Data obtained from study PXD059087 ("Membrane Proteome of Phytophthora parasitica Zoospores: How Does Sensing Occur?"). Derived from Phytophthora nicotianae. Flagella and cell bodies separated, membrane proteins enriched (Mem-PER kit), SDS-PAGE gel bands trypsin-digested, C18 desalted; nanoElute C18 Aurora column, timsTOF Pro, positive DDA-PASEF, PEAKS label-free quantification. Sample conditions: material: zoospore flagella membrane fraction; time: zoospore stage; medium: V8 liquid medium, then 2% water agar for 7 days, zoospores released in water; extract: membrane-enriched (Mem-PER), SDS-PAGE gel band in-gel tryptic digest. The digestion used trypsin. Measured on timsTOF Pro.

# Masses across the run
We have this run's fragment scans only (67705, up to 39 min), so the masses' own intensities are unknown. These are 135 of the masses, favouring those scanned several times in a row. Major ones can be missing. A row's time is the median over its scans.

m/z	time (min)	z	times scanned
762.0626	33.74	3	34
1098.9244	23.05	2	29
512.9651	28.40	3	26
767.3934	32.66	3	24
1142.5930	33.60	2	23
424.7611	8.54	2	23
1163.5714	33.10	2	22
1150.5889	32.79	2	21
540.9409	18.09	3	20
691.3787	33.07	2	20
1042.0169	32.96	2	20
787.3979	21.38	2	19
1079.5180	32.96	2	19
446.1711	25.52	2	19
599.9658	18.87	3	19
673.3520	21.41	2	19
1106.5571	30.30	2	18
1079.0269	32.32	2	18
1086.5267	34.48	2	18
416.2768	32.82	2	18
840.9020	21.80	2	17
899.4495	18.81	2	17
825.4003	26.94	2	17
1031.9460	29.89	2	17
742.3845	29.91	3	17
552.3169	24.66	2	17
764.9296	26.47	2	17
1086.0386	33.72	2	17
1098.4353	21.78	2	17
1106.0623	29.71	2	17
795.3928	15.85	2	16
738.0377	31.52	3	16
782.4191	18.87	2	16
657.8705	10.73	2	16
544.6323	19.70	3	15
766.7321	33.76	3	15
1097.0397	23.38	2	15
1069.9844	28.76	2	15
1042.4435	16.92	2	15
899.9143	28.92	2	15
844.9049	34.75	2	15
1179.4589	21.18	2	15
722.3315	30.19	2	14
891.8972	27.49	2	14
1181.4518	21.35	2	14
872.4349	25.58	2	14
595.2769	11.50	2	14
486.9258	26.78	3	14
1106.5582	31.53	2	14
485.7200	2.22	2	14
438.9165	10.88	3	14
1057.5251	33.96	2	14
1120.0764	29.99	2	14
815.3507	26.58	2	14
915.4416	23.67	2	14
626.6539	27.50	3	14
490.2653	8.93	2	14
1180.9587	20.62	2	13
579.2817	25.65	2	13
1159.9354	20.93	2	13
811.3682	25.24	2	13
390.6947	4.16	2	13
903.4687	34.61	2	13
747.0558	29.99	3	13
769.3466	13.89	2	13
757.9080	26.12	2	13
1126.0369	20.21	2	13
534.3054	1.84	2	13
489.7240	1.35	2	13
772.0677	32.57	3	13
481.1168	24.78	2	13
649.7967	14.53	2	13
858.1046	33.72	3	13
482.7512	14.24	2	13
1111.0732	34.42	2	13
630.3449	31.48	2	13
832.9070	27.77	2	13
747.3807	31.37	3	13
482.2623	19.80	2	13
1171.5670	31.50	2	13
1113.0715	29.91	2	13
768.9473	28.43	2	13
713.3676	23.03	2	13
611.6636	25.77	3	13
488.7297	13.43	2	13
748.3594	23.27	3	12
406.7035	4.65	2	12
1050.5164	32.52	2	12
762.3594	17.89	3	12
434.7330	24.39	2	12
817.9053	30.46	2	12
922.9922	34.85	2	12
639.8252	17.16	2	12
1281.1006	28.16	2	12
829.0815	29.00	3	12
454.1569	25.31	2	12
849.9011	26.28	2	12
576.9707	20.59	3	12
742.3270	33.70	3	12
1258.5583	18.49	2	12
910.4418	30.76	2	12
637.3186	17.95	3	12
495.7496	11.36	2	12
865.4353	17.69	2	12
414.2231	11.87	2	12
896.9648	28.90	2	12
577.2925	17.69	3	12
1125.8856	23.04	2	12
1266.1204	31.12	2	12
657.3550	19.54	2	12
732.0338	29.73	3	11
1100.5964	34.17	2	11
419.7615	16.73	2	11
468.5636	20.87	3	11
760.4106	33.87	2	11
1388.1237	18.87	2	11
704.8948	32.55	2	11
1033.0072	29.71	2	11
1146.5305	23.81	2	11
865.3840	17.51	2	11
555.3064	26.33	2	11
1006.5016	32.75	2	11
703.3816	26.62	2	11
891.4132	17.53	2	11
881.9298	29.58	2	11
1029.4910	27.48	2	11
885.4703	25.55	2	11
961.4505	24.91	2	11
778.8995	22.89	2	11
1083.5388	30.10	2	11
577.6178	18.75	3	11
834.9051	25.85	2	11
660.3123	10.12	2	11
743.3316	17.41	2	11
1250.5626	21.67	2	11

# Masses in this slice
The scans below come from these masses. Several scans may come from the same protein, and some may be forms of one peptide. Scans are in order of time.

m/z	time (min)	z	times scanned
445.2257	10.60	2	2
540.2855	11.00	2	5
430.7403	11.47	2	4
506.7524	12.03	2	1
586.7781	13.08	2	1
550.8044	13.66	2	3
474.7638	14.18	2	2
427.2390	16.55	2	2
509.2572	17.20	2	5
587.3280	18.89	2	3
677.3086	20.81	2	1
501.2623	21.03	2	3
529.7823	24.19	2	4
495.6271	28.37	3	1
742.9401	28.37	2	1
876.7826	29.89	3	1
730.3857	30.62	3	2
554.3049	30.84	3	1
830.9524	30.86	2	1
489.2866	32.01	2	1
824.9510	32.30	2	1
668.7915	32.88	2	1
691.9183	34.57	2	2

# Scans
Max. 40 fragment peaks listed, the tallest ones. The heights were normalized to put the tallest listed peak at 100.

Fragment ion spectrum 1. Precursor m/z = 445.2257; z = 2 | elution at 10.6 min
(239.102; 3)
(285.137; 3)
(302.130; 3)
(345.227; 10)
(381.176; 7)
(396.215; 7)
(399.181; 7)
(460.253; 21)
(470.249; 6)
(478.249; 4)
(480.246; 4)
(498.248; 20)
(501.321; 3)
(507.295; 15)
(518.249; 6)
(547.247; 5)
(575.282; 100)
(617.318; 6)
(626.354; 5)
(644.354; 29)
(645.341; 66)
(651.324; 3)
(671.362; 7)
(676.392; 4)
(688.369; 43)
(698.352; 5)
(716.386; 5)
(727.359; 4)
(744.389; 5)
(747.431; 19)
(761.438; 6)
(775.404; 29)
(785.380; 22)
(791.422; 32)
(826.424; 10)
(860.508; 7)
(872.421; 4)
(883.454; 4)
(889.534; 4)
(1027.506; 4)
ID: NSLDDVAR [95%]
Matched peaks: y3 at 345.227, y4 at 460.253, y5 at 575.282, y6 at 688.369, y7 at 775.404

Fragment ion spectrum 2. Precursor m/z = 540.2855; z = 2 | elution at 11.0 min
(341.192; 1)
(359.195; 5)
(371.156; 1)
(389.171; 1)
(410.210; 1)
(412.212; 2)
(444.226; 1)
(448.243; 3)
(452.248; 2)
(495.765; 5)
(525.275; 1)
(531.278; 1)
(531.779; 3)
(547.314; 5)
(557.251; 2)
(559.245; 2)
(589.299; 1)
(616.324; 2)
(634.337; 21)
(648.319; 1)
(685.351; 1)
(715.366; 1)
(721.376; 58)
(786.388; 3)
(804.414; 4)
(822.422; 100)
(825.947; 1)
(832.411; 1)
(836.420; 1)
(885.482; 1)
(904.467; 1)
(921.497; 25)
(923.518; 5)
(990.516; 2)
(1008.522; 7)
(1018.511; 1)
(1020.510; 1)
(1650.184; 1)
ID: ASVTSSVDSVK [99%]
Matched peaks: b4 at 359.195, internal-SSVD at 389.171, y4 at 448.243, y9-H2O++ at 452.248, y10-H2O++ at 495.765, precursor-H2O++ at 531.278, precursor-NH3++ at 531.779, y5 at 547.314, y6-H2O at 616.324, y6 at 634.337, y7 at 721.376, y8-H2O at 804.414, y8 at 822.422, y9-NH3 at 904.467, y9 at 921.497, y10-H2O at 990.516, y10 at 1008.522

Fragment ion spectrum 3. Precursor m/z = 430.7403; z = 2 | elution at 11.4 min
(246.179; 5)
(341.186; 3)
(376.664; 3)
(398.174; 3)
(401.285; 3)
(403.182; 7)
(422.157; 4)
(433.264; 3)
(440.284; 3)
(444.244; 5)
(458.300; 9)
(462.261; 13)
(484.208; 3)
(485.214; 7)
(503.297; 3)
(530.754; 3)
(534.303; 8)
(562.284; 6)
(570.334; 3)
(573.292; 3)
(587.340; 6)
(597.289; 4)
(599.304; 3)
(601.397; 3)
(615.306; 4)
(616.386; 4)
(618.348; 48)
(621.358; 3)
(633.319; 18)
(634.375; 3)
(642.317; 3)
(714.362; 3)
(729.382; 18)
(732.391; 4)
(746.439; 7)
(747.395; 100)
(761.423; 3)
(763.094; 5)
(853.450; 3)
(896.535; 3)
ID: IEGVTDVK [99%]
Matched peaks: y2 at 246.179, y4-H2O at 444.244, y4 at 462.261, b6-H2O at 597.289, b6 at 615.306, y6 at 618.348, b7 at 714.362, y7-H2O at 729.382, y7 at 747.395

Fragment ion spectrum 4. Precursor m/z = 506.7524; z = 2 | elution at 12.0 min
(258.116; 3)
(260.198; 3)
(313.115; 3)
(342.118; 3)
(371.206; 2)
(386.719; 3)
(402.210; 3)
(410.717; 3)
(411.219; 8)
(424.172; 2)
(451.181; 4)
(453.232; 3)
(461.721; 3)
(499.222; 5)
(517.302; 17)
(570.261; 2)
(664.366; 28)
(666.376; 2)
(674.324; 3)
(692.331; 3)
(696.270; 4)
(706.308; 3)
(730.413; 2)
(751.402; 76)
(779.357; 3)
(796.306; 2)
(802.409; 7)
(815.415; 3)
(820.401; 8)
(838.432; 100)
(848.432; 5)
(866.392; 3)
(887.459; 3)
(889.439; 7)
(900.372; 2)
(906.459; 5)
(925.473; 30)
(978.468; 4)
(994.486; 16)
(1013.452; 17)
ID: SSSSFEQLK [99%]
Matched peaks: y2 at 260.198, y7-H2O++ at 410.717, internal-SSFE at 451.181, y4 at 517.302, y5 at 664.366, y6 at 751.402, y7 at 838.432, b8 at 866.392, y8 at 925.473

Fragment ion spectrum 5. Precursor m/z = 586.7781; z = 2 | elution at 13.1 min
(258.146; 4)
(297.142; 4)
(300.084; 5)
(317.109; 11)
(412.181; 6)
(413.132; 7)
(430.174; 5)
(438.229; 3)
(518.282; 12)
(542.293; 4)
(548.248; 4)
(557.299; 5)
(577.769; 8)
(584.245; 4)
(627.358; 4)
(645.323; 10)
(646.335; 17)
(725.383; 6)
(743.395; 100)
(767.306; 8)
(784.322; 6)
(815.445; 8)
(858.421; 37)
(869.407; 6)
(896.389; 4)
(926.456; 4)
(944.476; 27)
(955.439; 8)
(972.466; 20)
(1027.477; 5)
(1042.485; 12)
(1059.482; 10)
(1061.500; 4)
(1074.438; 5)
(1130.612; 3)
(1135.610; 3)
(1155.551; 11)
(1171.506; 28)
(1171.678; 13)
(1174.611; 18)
ID: [+42.0106]-ASNDPQEIEK [99%]
Matched peaks: y2-H2O at 258.146, internal-SND at 317.109, b4-NH3 at 413.132, y4 at 518.282, precursor-H2O++ at 577.769, y5 at 646.335, y6-H2O at 725.383, y6 at 743.395, b7 at 784.322, y7 at 858.421, y8-NH3 at 955.439, y8 at 972.466, y9 at 1059.482

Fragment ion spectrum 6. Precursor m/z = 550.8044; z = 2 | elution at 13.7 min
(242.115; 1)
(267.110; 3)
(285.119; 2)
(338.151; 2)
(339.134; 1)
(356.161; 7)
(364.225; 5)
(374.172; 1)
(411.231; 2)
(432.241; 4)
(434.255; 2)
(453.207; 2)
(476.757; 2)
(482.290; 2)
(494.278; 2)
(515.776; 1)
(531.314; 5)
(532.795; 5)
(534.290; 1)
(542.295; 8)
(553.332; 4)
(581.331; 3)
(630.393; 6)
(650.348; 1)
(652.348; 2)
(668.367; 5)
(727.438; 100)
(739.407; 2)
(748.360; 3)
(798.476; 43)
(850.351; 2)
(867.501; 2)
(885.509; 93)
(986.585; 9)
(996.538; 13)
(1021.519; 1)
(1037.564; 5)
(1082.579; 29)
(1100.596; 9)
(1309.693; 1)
ID: NTSAPVVDVAK [99%]
Matched peaks: b3-H2O at 285.119, b4-H2O at 356.161, y7++ at 364.225, b4 at 374.172, y4 at 432.241, y9-H2O++ at 434.255, b5-H2O at 453.207, y5 at 531.314, precursor-NH3++ at 542.295, internal-PVVDVA at 581.331, y6 at 630.393, y7 at 727.438, y8 at 798.476, y9-H2O at 867.501, y9 at 885.509, precursor at 1100.596

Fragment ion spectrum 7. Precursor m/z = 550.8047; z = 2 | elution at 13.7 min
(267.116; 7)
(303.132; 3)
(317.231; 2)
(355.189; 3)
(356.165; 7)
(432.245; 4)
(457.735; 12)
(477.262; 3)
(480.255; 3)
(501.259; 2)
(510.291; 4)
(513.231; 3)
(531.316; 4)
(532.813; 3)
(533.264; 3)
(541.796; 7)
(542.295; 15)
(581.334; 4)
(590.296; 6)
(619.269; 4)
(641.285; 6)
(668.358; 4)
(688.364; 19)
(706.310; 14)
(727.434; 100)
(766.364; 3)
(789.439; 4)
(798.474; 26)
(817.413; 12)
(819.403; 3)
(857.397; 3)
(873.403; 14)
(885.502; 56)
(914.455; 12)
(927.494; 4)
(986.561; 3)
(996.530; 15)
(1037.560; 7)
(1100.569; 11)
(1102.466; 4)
The same precursor as scan 6 and at about the same time. Shared peaks include scan 6's y4, y5, y7, y8 and y9.
ID: NTSAPVVDVAK [99%]
Matched peaks: b3 at 303.132, y4 at 432.245, internal-PVVDV at 510.291, y5 at 531.316, precursor-H2O++ at 541.796, precursor-NH3++ at 542.295, internal-PVVDVA at 581.334, y7 at 727.434, b8-H2O at 766.364, y8 at 798.474, y9 at 885.502, y10 at 986.561

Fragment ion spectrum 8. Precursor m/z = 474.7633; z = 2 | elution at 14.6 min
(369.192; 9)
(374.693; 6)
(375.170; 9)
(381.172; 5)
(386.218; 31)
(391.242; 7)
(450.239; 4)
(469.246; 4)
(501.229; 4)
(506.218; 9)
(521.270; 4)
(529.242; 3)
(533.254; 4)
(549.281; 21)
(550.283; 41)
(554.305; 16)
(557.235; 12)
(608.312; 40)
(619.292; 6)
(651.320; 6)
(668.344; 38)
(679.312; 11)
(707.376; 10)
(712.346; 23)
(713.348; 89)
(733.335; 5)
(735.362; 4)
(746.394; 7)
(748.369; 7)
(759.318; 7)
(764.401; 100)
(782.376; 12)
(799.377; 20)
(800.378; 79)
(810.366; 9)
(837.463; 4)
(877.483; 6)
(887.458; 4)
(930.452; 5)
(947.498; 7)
ID: ALGVSATAMK [98%]
Matched peaks: internal-ATAM at 375.170, y4 at 450.239, y5 at 521.270, y6 at 608.312, y7 at 707.376, y8-H2O at 746.394, y8 at 764.401, y9 at 877.483
Further peaks fit a co-eluting peptide: FSYYPNR [z=2] - y3 at 386.218, y4 at 549.281, y5 at 712.346, y6 at 799.377

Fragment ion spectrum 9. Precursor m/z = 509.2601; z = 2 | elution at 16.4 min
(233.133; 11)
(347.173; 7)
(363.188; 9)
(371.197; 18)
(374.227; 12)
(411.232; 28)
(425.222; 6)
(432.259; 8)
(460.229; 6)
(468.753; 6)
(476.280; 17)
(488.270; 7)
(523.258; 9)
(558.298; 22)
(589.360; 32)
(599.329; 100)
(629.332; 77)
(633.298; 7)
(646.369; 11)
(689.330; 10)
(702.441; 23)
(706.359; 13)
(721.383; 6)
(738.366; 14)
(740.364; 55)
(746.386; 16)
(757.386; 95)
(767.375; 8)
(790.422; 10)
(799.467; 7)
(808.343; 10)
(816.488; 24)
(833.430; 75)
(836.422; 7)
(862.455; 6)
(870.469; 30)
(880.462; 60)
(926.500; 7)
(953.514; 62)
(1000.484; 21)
ID: M[+15.9949]LQAFYTK [99%]
Matched peaks: a2 at 233.133, internal-QAF at 347.173, y3 at 411.232, b4 at 460.229, y4 at 558.298, y5 at 629.332, b6-CH4SO at 706.359, y6-NH3 at 740.364, y6 at 757.386, y7 at 870.469

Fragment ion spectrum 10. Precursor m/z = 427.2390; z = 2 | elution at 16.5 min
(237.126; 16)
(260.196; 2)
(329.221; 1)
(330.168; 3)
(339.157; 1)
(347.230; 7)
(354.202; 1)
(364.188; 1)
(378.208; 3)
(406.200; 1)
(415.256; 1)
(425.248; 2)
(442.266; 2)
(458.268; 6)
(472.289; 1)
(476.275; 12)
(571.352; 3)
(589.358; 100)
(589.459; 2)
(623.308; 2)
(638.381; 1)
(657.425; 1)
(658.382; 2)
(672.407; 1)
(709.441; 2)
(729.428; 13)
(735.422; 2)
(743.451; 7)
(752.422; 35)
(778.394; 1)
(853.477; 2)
ID: TYLESLK [99%]
Matched peaks: a2 at 237.126, y2 at 260.196, y3-H2O at 329.221, internal-LES at 330.168, y3 at 347.230, b3 at 378.208, internal-YLE at 406.200, y4-H2O at 458.268, y4 at 476.275, y5-H2O at 571.352, y5 at 589.358, y6 at 752.422

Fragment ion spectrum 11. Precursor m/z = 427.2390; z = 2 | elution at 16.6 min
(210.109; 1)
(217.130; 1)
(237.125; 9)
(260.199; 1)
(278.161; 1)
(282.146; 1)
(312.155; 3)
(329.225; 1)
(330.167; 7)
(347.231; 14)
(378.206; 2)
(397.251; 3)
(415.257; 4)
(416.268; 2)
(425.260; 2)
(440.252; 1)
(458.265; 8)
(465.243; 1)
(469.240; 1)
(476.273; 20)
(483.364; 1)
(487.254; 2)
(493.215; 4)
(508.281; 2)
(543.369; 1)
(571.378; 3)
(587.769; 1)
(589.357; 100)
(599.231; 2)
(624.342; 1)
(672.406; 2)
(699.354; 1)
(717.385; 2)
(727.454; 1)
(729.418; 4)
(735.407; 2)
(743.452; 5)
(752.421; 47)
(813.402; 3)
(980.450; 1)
The same precursor as scan 10 and at about the same time. The peaks in common include scan 10's b3, y2, y3, y4, y5 and y6.
ID: TYLESLK [99%]
Matched peaks: a2 at 237.125, y2 at 260.199, internal-LES-H2O at 312.155, internal-LES at 330.167, y3 at 347.231, b3 at 378.206, y4-H2O at 458.265, y4 at 476.273, y5 at 589.357, y6 at 752.421

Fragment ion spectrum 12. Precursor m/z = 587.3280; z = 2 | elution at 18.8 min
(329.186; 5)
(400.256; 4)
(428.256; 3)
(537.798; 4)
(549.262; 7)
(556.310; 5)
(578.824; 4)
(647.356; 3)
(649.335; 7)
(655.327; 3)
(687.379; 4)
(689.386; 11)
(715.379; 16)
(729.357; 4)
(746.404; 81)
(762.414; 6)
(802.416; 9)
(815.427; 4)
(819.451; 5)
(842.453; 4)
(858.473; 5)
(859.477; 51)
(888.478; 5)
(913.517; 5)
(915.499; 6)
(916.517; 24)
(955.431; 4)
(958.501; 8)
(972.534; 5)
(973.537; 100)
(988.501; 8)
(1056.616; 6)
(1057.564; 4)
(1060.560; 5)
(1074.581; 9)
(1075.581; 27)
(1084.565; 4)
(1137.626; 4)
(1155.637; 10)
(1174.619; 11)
ID: VTGGIGTDLVNK [99%]
Matched peaks: internal-TGGI at 329.186, a5 at 400.256, b5 at 428.256, y11++ at 537.798, precursor-NH3++ at 578.824, y6 at 689.386, y7 at 746.404, y8-NH3 at 842.453, y8 at 859.477, b10 at 913.517, y9 at 916.517, y10 at 973.537, y11-NH3 at 1057.564, y11 at 1074.581

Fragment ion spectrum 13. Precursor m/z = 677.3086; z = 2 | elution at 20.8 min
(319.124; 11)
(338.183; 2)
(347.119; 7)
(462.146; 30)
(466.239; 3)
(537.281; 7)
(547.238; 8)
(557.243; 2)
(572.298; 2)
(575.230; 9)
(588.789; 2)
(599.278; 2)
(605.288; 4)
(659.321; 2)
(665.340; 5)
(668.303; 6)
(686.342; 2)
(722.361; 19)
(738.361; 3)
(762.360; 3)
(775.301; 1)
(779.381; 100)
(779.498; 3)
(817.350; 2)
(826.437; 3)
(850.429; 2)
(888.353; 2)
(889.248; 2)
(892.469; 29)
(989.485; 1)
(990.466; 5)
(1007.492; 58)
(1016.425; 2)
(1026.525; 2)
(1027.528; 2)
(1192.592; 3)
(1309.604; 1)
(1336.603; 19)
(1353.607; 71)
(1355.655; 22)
ID: C[+57.0215]WDIGGQAQYR [99%]
Matched peaks: a2 at 319.124, y2 at 338.183, b2 at 347.119, b3 at 462.146, y3 at 466.239, y4 at 537.281, a4 at 547.238, b4 at 575.230, y5 at 665.340, precursor-H2O++ at 668.303, y6 at 722.361, y7-NH3 at 762.360, y7 at 779.381, y8 at 892.469, y9-H2O at 989.485, y9-NH3 at 990.466, y9 at 1007.492, b9 at 1016.425, precursor at 1353.607

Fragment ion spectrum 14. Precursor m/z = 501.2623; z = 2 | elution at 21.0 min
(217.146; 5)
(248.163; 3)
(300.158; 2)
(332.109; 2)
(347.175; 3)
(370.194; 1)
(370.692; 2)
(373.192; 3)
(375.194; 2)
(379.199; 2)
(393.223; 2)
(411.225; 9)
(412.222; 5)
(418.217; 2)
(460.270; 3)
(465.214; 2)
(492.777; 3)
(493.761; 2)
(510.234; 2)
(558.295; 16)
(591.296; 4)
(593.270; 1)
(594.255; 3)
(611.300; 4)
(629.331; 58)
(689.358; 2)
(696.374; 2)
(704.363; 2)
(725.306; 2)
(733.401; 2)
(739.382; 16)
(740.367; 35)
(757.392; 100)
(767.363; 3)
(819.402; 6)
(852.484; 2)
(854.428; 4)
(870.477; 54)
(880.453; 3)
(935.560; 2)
Against scan 9, this peptide measures about 16.00 Da lighter. Shared peaks include that scan's y3, y4, y5, y6 and y7.
ID: MLQAFYTK [99%]
Matched peaks: y2 at 248.163, internal-QAF at 347.175, y6-H2O++ at 370.194, b3 at 373.192, y6++ at 379.199, y3 at 411.225, internal-QAFY at 510.234, y4 at 558.295, b5 at 591.296, y5 at 629.331, y6-H2O at 739.382, y6-NH3 at 740.367, y6 at 757.392, y7 at 870.477

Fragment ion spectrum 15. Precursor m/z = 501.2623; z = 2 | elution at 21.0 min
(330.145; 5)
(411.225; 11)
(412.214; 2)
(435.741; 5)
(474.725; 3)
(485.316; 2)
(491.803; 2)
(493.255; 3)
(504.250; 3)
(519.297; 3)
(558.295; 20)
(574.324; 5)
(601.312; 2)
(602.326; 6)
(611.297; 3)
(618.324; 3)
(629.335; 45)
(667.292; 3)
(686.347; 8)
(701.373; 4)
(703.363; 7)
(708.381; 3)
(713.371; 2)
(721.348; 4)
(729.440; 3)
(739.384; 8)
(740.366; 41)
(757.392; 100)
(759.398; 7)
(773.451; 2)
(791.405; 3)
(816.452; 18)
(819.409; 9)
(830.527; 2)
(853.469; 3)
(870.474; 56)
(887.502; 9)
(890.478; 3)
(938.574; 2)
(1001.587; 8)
The same precursor as scan 14 and at about the same time. The peaks in common include scan 14's y3, y4, y5, y6 and y7.
ID: MLQAFYTK [99%]
Matched peaks: y3 at 411.225, y7++ at 435.741, y4 at 558.295, y5 at 629.335, y6-H2O at 739.384, y6-NH3 at 740.366, y6 at 757.392, y7 at 870.474

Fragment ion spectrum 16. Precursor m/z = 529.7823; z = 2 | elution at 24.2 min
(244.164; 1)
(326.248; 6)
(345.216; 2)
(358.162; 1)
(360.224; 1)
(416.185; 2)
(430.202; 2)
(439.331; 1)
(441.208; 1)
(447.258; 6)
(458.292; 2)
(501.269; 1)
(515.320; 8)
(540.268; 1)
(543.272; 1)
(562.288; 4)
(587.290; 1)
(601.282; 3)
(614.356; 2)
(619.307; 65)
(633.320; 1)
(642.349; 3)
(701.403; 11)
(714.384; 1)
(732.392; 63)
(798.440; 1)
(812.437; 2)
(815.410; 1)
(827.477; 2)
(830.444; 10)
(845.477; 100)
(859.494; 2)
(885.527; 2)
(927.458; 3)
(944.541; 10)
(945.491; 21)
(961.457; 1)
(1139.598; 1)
ID: unidentified

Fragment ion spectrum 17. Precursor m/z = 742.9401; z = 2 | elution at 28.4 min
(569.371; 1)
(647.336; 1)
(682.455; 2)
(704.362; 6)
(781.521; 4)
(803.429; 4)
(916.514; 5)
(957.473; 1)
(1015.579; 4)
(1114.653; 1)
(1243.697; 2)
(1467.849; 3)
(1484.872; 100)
ID: KLEVVLVGLENSGK [99%]
Matched peaks: b5 at 569.371, y6 at 647.336, b6 at 682.455, y7 at 704.362, b7 at 781.521, y8 at 803.429, y9 at 916.514, y10 at 1015.579, y11 at 1114.653, y12 at 1243.697, precursor at 1484.872

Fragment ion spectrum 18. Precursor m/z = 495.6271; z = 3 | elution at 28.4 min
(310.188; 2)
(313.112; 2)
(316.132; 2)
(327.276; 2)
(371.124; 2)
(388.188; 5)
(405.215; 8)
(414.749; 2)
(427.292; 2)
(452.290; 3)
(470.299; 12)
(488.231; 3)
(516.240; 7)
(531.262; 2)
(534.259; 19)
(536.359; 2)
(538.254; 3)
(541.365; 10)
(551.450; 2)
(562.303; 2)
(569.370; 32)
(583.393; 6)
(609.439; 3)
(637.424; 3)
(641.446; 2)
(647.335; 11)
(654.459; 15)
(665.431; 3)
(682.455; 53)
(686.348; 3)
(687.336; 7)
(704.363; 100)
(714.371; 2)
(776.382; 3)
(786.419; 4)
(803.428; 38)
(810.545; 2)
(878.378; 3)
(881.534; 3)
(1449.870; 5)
The same neutral mass as scan 17, at another charge and at about the same time. Recurring here: that scan's b5, b6, y6, y7 and y8.
ID: KLEVVLVGLENSGK [99%]
Matched peaks: y4-NH3 at 388.188, y4 at 405.215, b4-H2O at 452.290, b4 at 470.299, y5-H2O at 516.240, y5 at 534.259, b5 at 569.370, y6 at 647.335, a6 at 654.459, b6-NH3 at 665.431, b6 at 682.455, y7-H2O at 686.348, y7-NH3 at 687.336, y7 at 704.363, y8-NH3 at 786.419, y8 at 803.428

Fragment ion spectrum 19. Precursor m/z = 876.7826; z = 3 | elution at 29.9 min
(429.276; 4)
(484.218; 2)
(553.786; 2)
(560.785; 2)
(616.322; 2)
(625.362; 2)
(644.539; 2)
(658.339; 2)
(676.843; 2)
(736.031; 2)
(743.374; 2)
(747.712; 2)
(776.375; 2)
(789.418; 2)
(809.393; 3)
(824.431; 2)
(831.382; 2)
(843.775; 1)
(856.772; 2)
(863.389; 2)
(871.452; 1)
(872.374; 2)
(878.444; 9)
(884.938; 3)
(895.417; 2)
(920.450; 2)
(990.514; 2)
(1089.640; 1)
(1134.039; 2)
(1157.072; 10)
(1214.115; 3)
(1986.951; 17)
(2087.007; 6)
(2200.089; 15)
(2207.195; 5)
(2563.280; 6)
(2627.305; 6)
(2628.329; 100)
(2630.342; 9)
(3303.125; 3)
ID: TTLLNVM[+15.9949]AM[+15.9949]GHPVETC[+57.0215]PTIGLNVK [90%]
Matched peaks: b4 at 429.276, y11++ at 616.322, b6-NH3 at 625.362, b7 at 789.418, y16++ at 884.938, y17++ at 920.450, y21++ at 1157.072, y18 at 1986.951, y20 at 2200.089, precursor at 2628.329

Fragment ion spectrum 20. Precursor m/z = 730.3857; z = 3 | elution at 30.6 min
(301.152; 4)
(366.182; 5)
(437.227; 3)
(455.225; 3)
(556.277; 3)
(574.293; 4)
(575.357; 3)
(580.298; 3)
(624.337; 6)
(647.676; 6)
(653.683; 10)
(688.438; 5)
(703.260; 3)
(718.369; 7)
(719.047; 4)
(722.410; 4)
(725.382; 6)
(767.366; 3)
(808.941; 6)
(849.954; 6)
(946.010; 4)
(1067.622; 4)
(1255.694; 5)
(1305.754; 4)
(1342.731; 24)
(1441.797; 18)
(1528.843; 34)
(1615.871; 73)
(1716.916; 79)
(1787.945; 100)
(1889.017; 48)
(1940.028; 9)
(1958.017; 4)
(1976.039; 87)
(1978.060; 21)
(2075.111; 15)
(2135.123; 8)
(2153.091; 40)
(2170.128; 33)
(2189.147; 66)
ID: GGVSTATSSVSTSIEHIVVTTR [99%]
Matched peaks: b4 at 301.152, b6-H2O at 455.225, b7-H2O at 556.277, b7 at 574.293, y5 at 575.357, y6 at 688.438, y16-H2O++ at 849.954, y9 at 1067.622, y11 at 1255.694, y12 at 1342.731, y13 at 1441.797, y14 at 1528.843, y15 at 1615.871, y16 at 1716.916, y17 at 1787.945, y18 at 1889.017, y19-H2O at 1958.017, y19 at 1976.039, y20 at 2075.111, precursor at 2189.147

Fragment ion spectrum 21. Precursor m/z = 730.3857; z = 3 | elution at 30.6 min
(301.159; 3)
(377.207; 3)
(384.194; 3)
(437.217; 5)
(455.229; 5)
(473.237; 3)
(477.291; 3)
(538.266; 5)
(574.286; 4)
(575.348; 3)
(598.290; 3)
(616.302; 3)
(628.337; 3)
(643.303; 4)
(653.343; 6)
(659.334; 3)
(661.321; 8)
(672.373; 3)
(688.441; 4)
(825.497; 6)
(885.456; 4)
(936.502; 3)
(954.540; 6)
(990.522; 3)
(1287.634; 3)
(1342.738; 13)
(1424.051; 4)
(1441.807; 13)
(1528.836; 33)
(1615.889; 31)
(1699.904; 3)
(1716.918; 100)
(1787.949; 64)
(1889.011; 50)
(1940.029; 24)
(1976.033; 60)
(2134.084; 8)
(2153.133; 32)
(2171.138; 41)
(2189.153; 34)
Same precursor as scan 20 and at about the same time. Shared peaks include scan 20's y6, y12, y13, y14, y16, y17, y18 and y19.
ID: GGVSTATSSVSTSIEHIVVTTR [99%]
Matched peaks: b5-H2O at 384.194, b6-H2O at 455.229, b6 at 473.237, b7 at 574.286, y5 at 575.348, b8-H2O at 643.303, b8 at 661.321, y6 at 688.441, y7 at 825.497, y18-NH3++ at 936.502, y8 at 954.540, y12 at 1342.738, y13 at 1441.807, y14 at 1528.836, y16-NH3 at 1699.904, y16 at 1716.918, y17 at 1787.949, y18 at 1889.011, y19 at 1976.033, precursor at 2189.153

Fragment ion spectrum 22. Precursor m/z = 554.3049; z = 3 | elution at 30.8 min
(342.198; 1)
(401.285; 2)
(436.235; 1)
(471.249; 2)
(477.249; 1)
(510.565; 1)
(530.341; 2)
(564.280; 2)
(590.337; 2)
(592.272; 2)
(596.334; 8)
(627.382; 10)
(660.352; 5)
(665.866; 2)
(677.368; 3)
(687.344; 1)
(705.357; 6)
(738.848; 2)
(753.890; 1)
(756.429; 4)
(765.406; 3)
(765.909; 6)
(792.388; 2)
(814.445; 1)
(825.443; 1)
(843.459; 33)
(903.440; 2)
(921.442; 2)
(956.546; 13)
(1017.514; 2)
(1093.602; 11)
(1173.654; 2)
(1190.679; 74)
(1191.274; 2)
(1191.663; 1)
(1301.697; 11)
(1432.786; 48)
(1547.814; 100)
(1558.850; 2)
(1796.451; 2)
ID: IDLEPHISEPELIR [99%]
Matched peaks: b3 at 342.198, y3 at 401.285, b4 at 471.249, internal-LEPH at 477.249, internal-PHISE at 564.280, y5 at 627.382, y11++ at 660.352, a6 at 677.368, b12++ at 687.344, b6 at 705.357, y6 at 756.429, y13-H2O++ at 765.406, y7-H2O at 825.443, y7 at 843.459, y8 at 956.546, y9 at 1093.602, y11-H2O at 1301.697, y12 at 1432.786, y13 at 1547.814

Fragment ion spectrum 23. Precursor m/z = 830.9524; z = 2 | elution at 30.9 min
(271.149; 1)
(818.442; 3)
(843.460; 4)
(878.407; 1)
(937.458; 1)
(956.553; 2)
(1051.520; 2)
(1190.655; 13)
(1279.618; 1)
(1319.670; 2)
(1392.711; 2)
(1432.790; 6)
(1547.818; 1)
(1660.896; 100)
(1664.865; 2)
The same neutral mass as scan 22, in a different charge state and at about the same time. The peaks in common include scan 22's y7, y8, y12 and y13.
ID: IDLEPHISEPELIR [90%]
Matched peaks: b7 at 818.442, y7 at 843.460, y8 at 956.553, y10 at 1190.655, y11 at 1319.670, y12 at 1432.790, y13 at 1547.818, precursor at 1660.896

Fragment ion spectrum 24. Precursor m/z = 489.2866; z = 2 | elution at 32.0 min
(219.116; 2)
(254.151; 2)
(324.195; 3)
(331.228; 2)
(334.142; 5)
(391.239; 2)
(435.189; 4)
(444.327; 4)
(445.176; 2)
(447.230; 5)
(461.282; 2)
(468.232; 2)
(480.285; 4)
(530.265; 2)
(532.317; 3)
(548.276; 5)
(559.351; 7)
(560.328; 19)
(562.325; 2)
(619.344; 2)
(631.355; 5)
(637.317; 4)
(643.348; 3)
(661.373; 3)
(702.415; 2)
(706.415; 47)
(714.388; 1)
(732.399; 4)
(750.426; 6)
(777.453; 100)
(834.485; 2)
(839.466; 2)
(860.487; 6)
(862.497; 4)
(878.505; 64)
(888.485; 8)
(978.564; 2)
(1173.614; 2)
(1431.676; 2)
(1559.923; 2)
ID: VTAFDLLAK [99%]
Matched peaks: b3-H2O at 254.151, y3 at 331.228, internal-AFD at 334.142, internal-TAFD at 435.189, precursor-H2O++ at 480.285, y5 at 559.351, y6 at 706.415, y7 at 777.453, y8-H2O at 860.487, y8 at 878.505

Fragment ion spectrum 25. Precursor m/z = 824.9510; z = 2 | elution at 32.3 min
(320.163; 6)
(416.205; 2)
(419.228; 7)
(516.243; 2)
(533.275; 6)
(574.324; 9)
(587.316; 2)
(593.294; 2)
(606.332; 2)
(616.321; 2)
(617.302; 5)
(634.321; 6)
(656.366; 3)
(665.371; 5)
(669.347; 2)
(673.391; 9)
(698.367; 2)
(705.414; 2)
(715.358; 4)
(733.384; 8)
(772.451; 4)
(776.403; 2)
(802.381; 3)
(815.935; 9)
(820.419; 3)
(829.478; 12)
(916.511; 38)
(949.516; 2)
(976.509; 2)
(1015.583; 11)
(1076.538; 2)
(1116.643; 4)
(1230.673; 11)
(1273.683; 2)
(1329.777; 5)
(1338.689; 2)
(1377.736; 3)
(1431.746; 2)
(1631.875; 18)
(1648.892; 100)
ID: YGVVNTVSGVVGAVAEK [99%]
Matched peaks: b3 at 320.163, b4 at 419.228, b5-NH3 at 516.243, b5 at 533.275, y6 at 574.324, b6-H2O at 616.321, b6-NH3 at 617.302, b6 at 634.321, y7-NH3 at 656.366, y14++ at 665.371, y7 at 673.391, b7 at 733.384, y8 at 772.451, precursor-H2O++ at 815.935, b8 at 820.419, y9 at 829.478, y10 at 916.511, b10 at 976.509, y11 at 1015.583, y12 at 1116.643, y13 at 1230.673, precursor at 1648.892

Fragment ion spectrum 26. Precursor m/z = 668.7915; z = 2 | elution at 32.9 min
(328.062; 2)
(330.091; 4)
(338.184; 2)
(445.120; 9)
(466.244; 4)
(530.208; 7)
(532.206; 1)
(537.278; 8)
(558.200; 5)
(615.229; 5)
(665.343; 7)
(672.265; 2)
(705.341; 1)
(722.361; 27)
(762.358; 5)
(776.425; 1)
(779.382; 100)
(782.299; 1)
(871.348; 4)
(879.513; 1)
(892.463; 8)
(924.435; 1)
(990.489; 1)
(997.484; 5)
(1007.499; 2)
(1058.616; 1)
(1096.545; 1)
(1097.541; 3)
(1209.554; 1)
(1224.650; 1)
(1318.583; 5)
Compared with scan 13, the neutral mass is about 17.03 Da lighter. Recurring here: scan 13's y2, y3, y4, y5, y6, y7, y8 and y9. Moved by the same mass: scan 13's b2 to 330.091, b3 to 445.120, b4 to 558.200.
ID: C[+39.9949]WDIGGQAQYR [75%]
Matched peaks: b2 at 330.091, y2 at 338.184, b3 at 445.120, y3 at 466.244, a4 at 530.208, y4 at 537.278, b4 at 558.200, b5 at 615.229, y5 at 665.343, y6-NH3 at 705.341, y6 at 722.361, y7-NH3 at 762.358, y7 at 779.382, b7-H2O at 782.299, b8 at 871.348, y8 at 892.463, y9 at 1007.499

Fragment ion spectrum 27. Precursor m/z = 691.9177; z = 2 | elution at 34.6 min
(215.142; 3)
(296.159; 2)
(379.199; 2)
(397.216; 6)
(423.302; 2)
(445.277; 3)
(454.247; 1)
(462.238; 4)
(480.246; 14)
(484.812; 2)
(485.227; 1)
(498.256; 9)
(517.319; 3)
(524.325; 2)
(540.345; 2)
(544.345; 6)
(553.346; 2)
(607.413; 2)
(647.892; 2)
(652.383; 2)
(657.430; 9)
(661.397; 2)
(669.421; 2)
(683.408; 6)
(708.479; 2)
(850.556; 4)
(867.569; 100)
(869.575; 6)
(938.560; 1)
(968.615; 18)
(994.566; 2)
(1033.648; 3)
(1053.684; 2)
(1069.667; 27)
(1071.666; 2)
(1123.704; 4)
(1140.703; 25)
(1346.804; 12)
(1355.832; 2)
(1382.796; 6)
ID: ELATTPLLVLANK [99%]
Matched peaks: a2 at 215.142, b3-H2O at 296.159, y4 at 445.277, y9++ at 484.812, b5-H2O at 498.256, y5 at 544.345, y6 at 657.430, precursor-NH3++ at 683.408, y8 at 867.569, b9 at 938.560, y9 at 968.615, y10 at 1069.667, y11 at 1140.703

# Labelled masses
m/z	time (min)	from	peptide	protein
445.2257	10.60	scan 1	NSLDDVAR	Importin-5 (A0A0W8CLL2)
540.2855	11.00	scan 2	ASVTSSVDSVK	Uncharacterized protein (W2G746)
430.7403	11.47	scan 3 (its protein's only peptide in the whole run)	IEGVTDVK	Copper transport protein ATOX1 (W2GME6) (rests on one peptide)
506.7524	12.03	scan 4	SSSSFEQLK	Uncharacterized protein (W2G746)
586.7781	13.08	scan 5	[+42.0106]-ASNDPQEIEK	Uncharacterized protein (W2G746)
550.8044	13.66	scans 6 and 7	NTSAPVVDVAK	Uncharacterized protein (W2G746)
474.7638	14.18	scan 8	ALGVSATAMK	Uncharacterized protein (W2G746)
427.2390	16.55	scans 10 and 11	TYLESLK	Uncharacterized protein (W2G746)
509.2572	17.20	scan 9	M[+15.9949]LQAFYTK	ADP-ribosylation factor protein 8 (W2IPI8)
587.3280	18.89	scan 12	VTGGIGTDLVNK	Uncharacterized protein (W2G746)
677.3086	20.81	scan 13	C[+57.0215]WDIGGQAQYR	ADP-ribosylation factor protein 8 (W2IPI8)
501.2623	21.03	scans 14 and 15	MLQAFYTK	ADP-ribosylation factor protein 8 (W2IPI8)
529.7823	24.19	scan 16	unknown	-
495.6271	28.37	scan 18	KLEVVLVGLENSGK	ADP-ribosylation factor protein 8 (W2IPI8)
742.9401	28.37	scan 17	KLEVVLVGLENSGK	ADP-ribosylation factor protein 8 (W2IPI8)
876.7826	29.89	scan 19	TTLLNVM[+15.9949]AM[+15.9949]GHPVETC[+57.0215]PTIGLNVK	ADP-ribosylation factor protein 8 (W2IPI8)
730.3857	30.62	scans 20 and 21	GGVSTATSSVSTSIEHIVVTTR	Uncharacterized protein (W2G746)
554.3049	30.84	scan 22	IDLEPHISEPELIR	ADP-ribosylation factor protein 8 (W2IPI8)
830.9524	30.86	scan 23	IDLEPHISEPELIR	ADP-ribosylation factor protein 8 (W2IPI8)
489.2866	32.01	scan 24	VTAFDLLAK	Importin-5 (A0A0W8CLL2)
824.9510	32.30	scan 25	YGVVNTVSGVVGAVAEK	Uncharacterized protein (W2G746)
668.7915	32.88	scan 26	C[+39.9949]WDIGGQAQYR (uncertain)	ADP-ribosylation factor protein 8 (W2IPI8), if the peptide is right
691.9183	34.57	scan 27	ELATTPLLVLANK	ADP-ribosylation factor protein 8 (W2IPI8)

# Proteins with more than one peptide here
- Scans 1 and 24: 2 peptides of Importin-5 (AM587_10007305, A0A0W8CLL2). These scans cover residues 140-148 and 246-253 of its 1129 residues.
- Scans 2, 4, 5, 6, 7, 8, 10, 11, 12, 20, 21 and 25: 9 peptides of Uncharacterized protein (AM587_10007107, W2G746). These scans cover residues 2-11, 25-31, 78-88, 114-146, 149-157, 185-201, 208-217 and 222-233 of its 282 residues.
- Scans 9, 13, 14, 15, 17, 18, 19, 22, 23 and 27: 6 peptides of ADP-ribosylation factor protein 8 (AM587_10013120, W2IPI8). These scans cover residues 8-53, 64-74 and 114-140 of its 179 residues. Scan 26 may belong here too.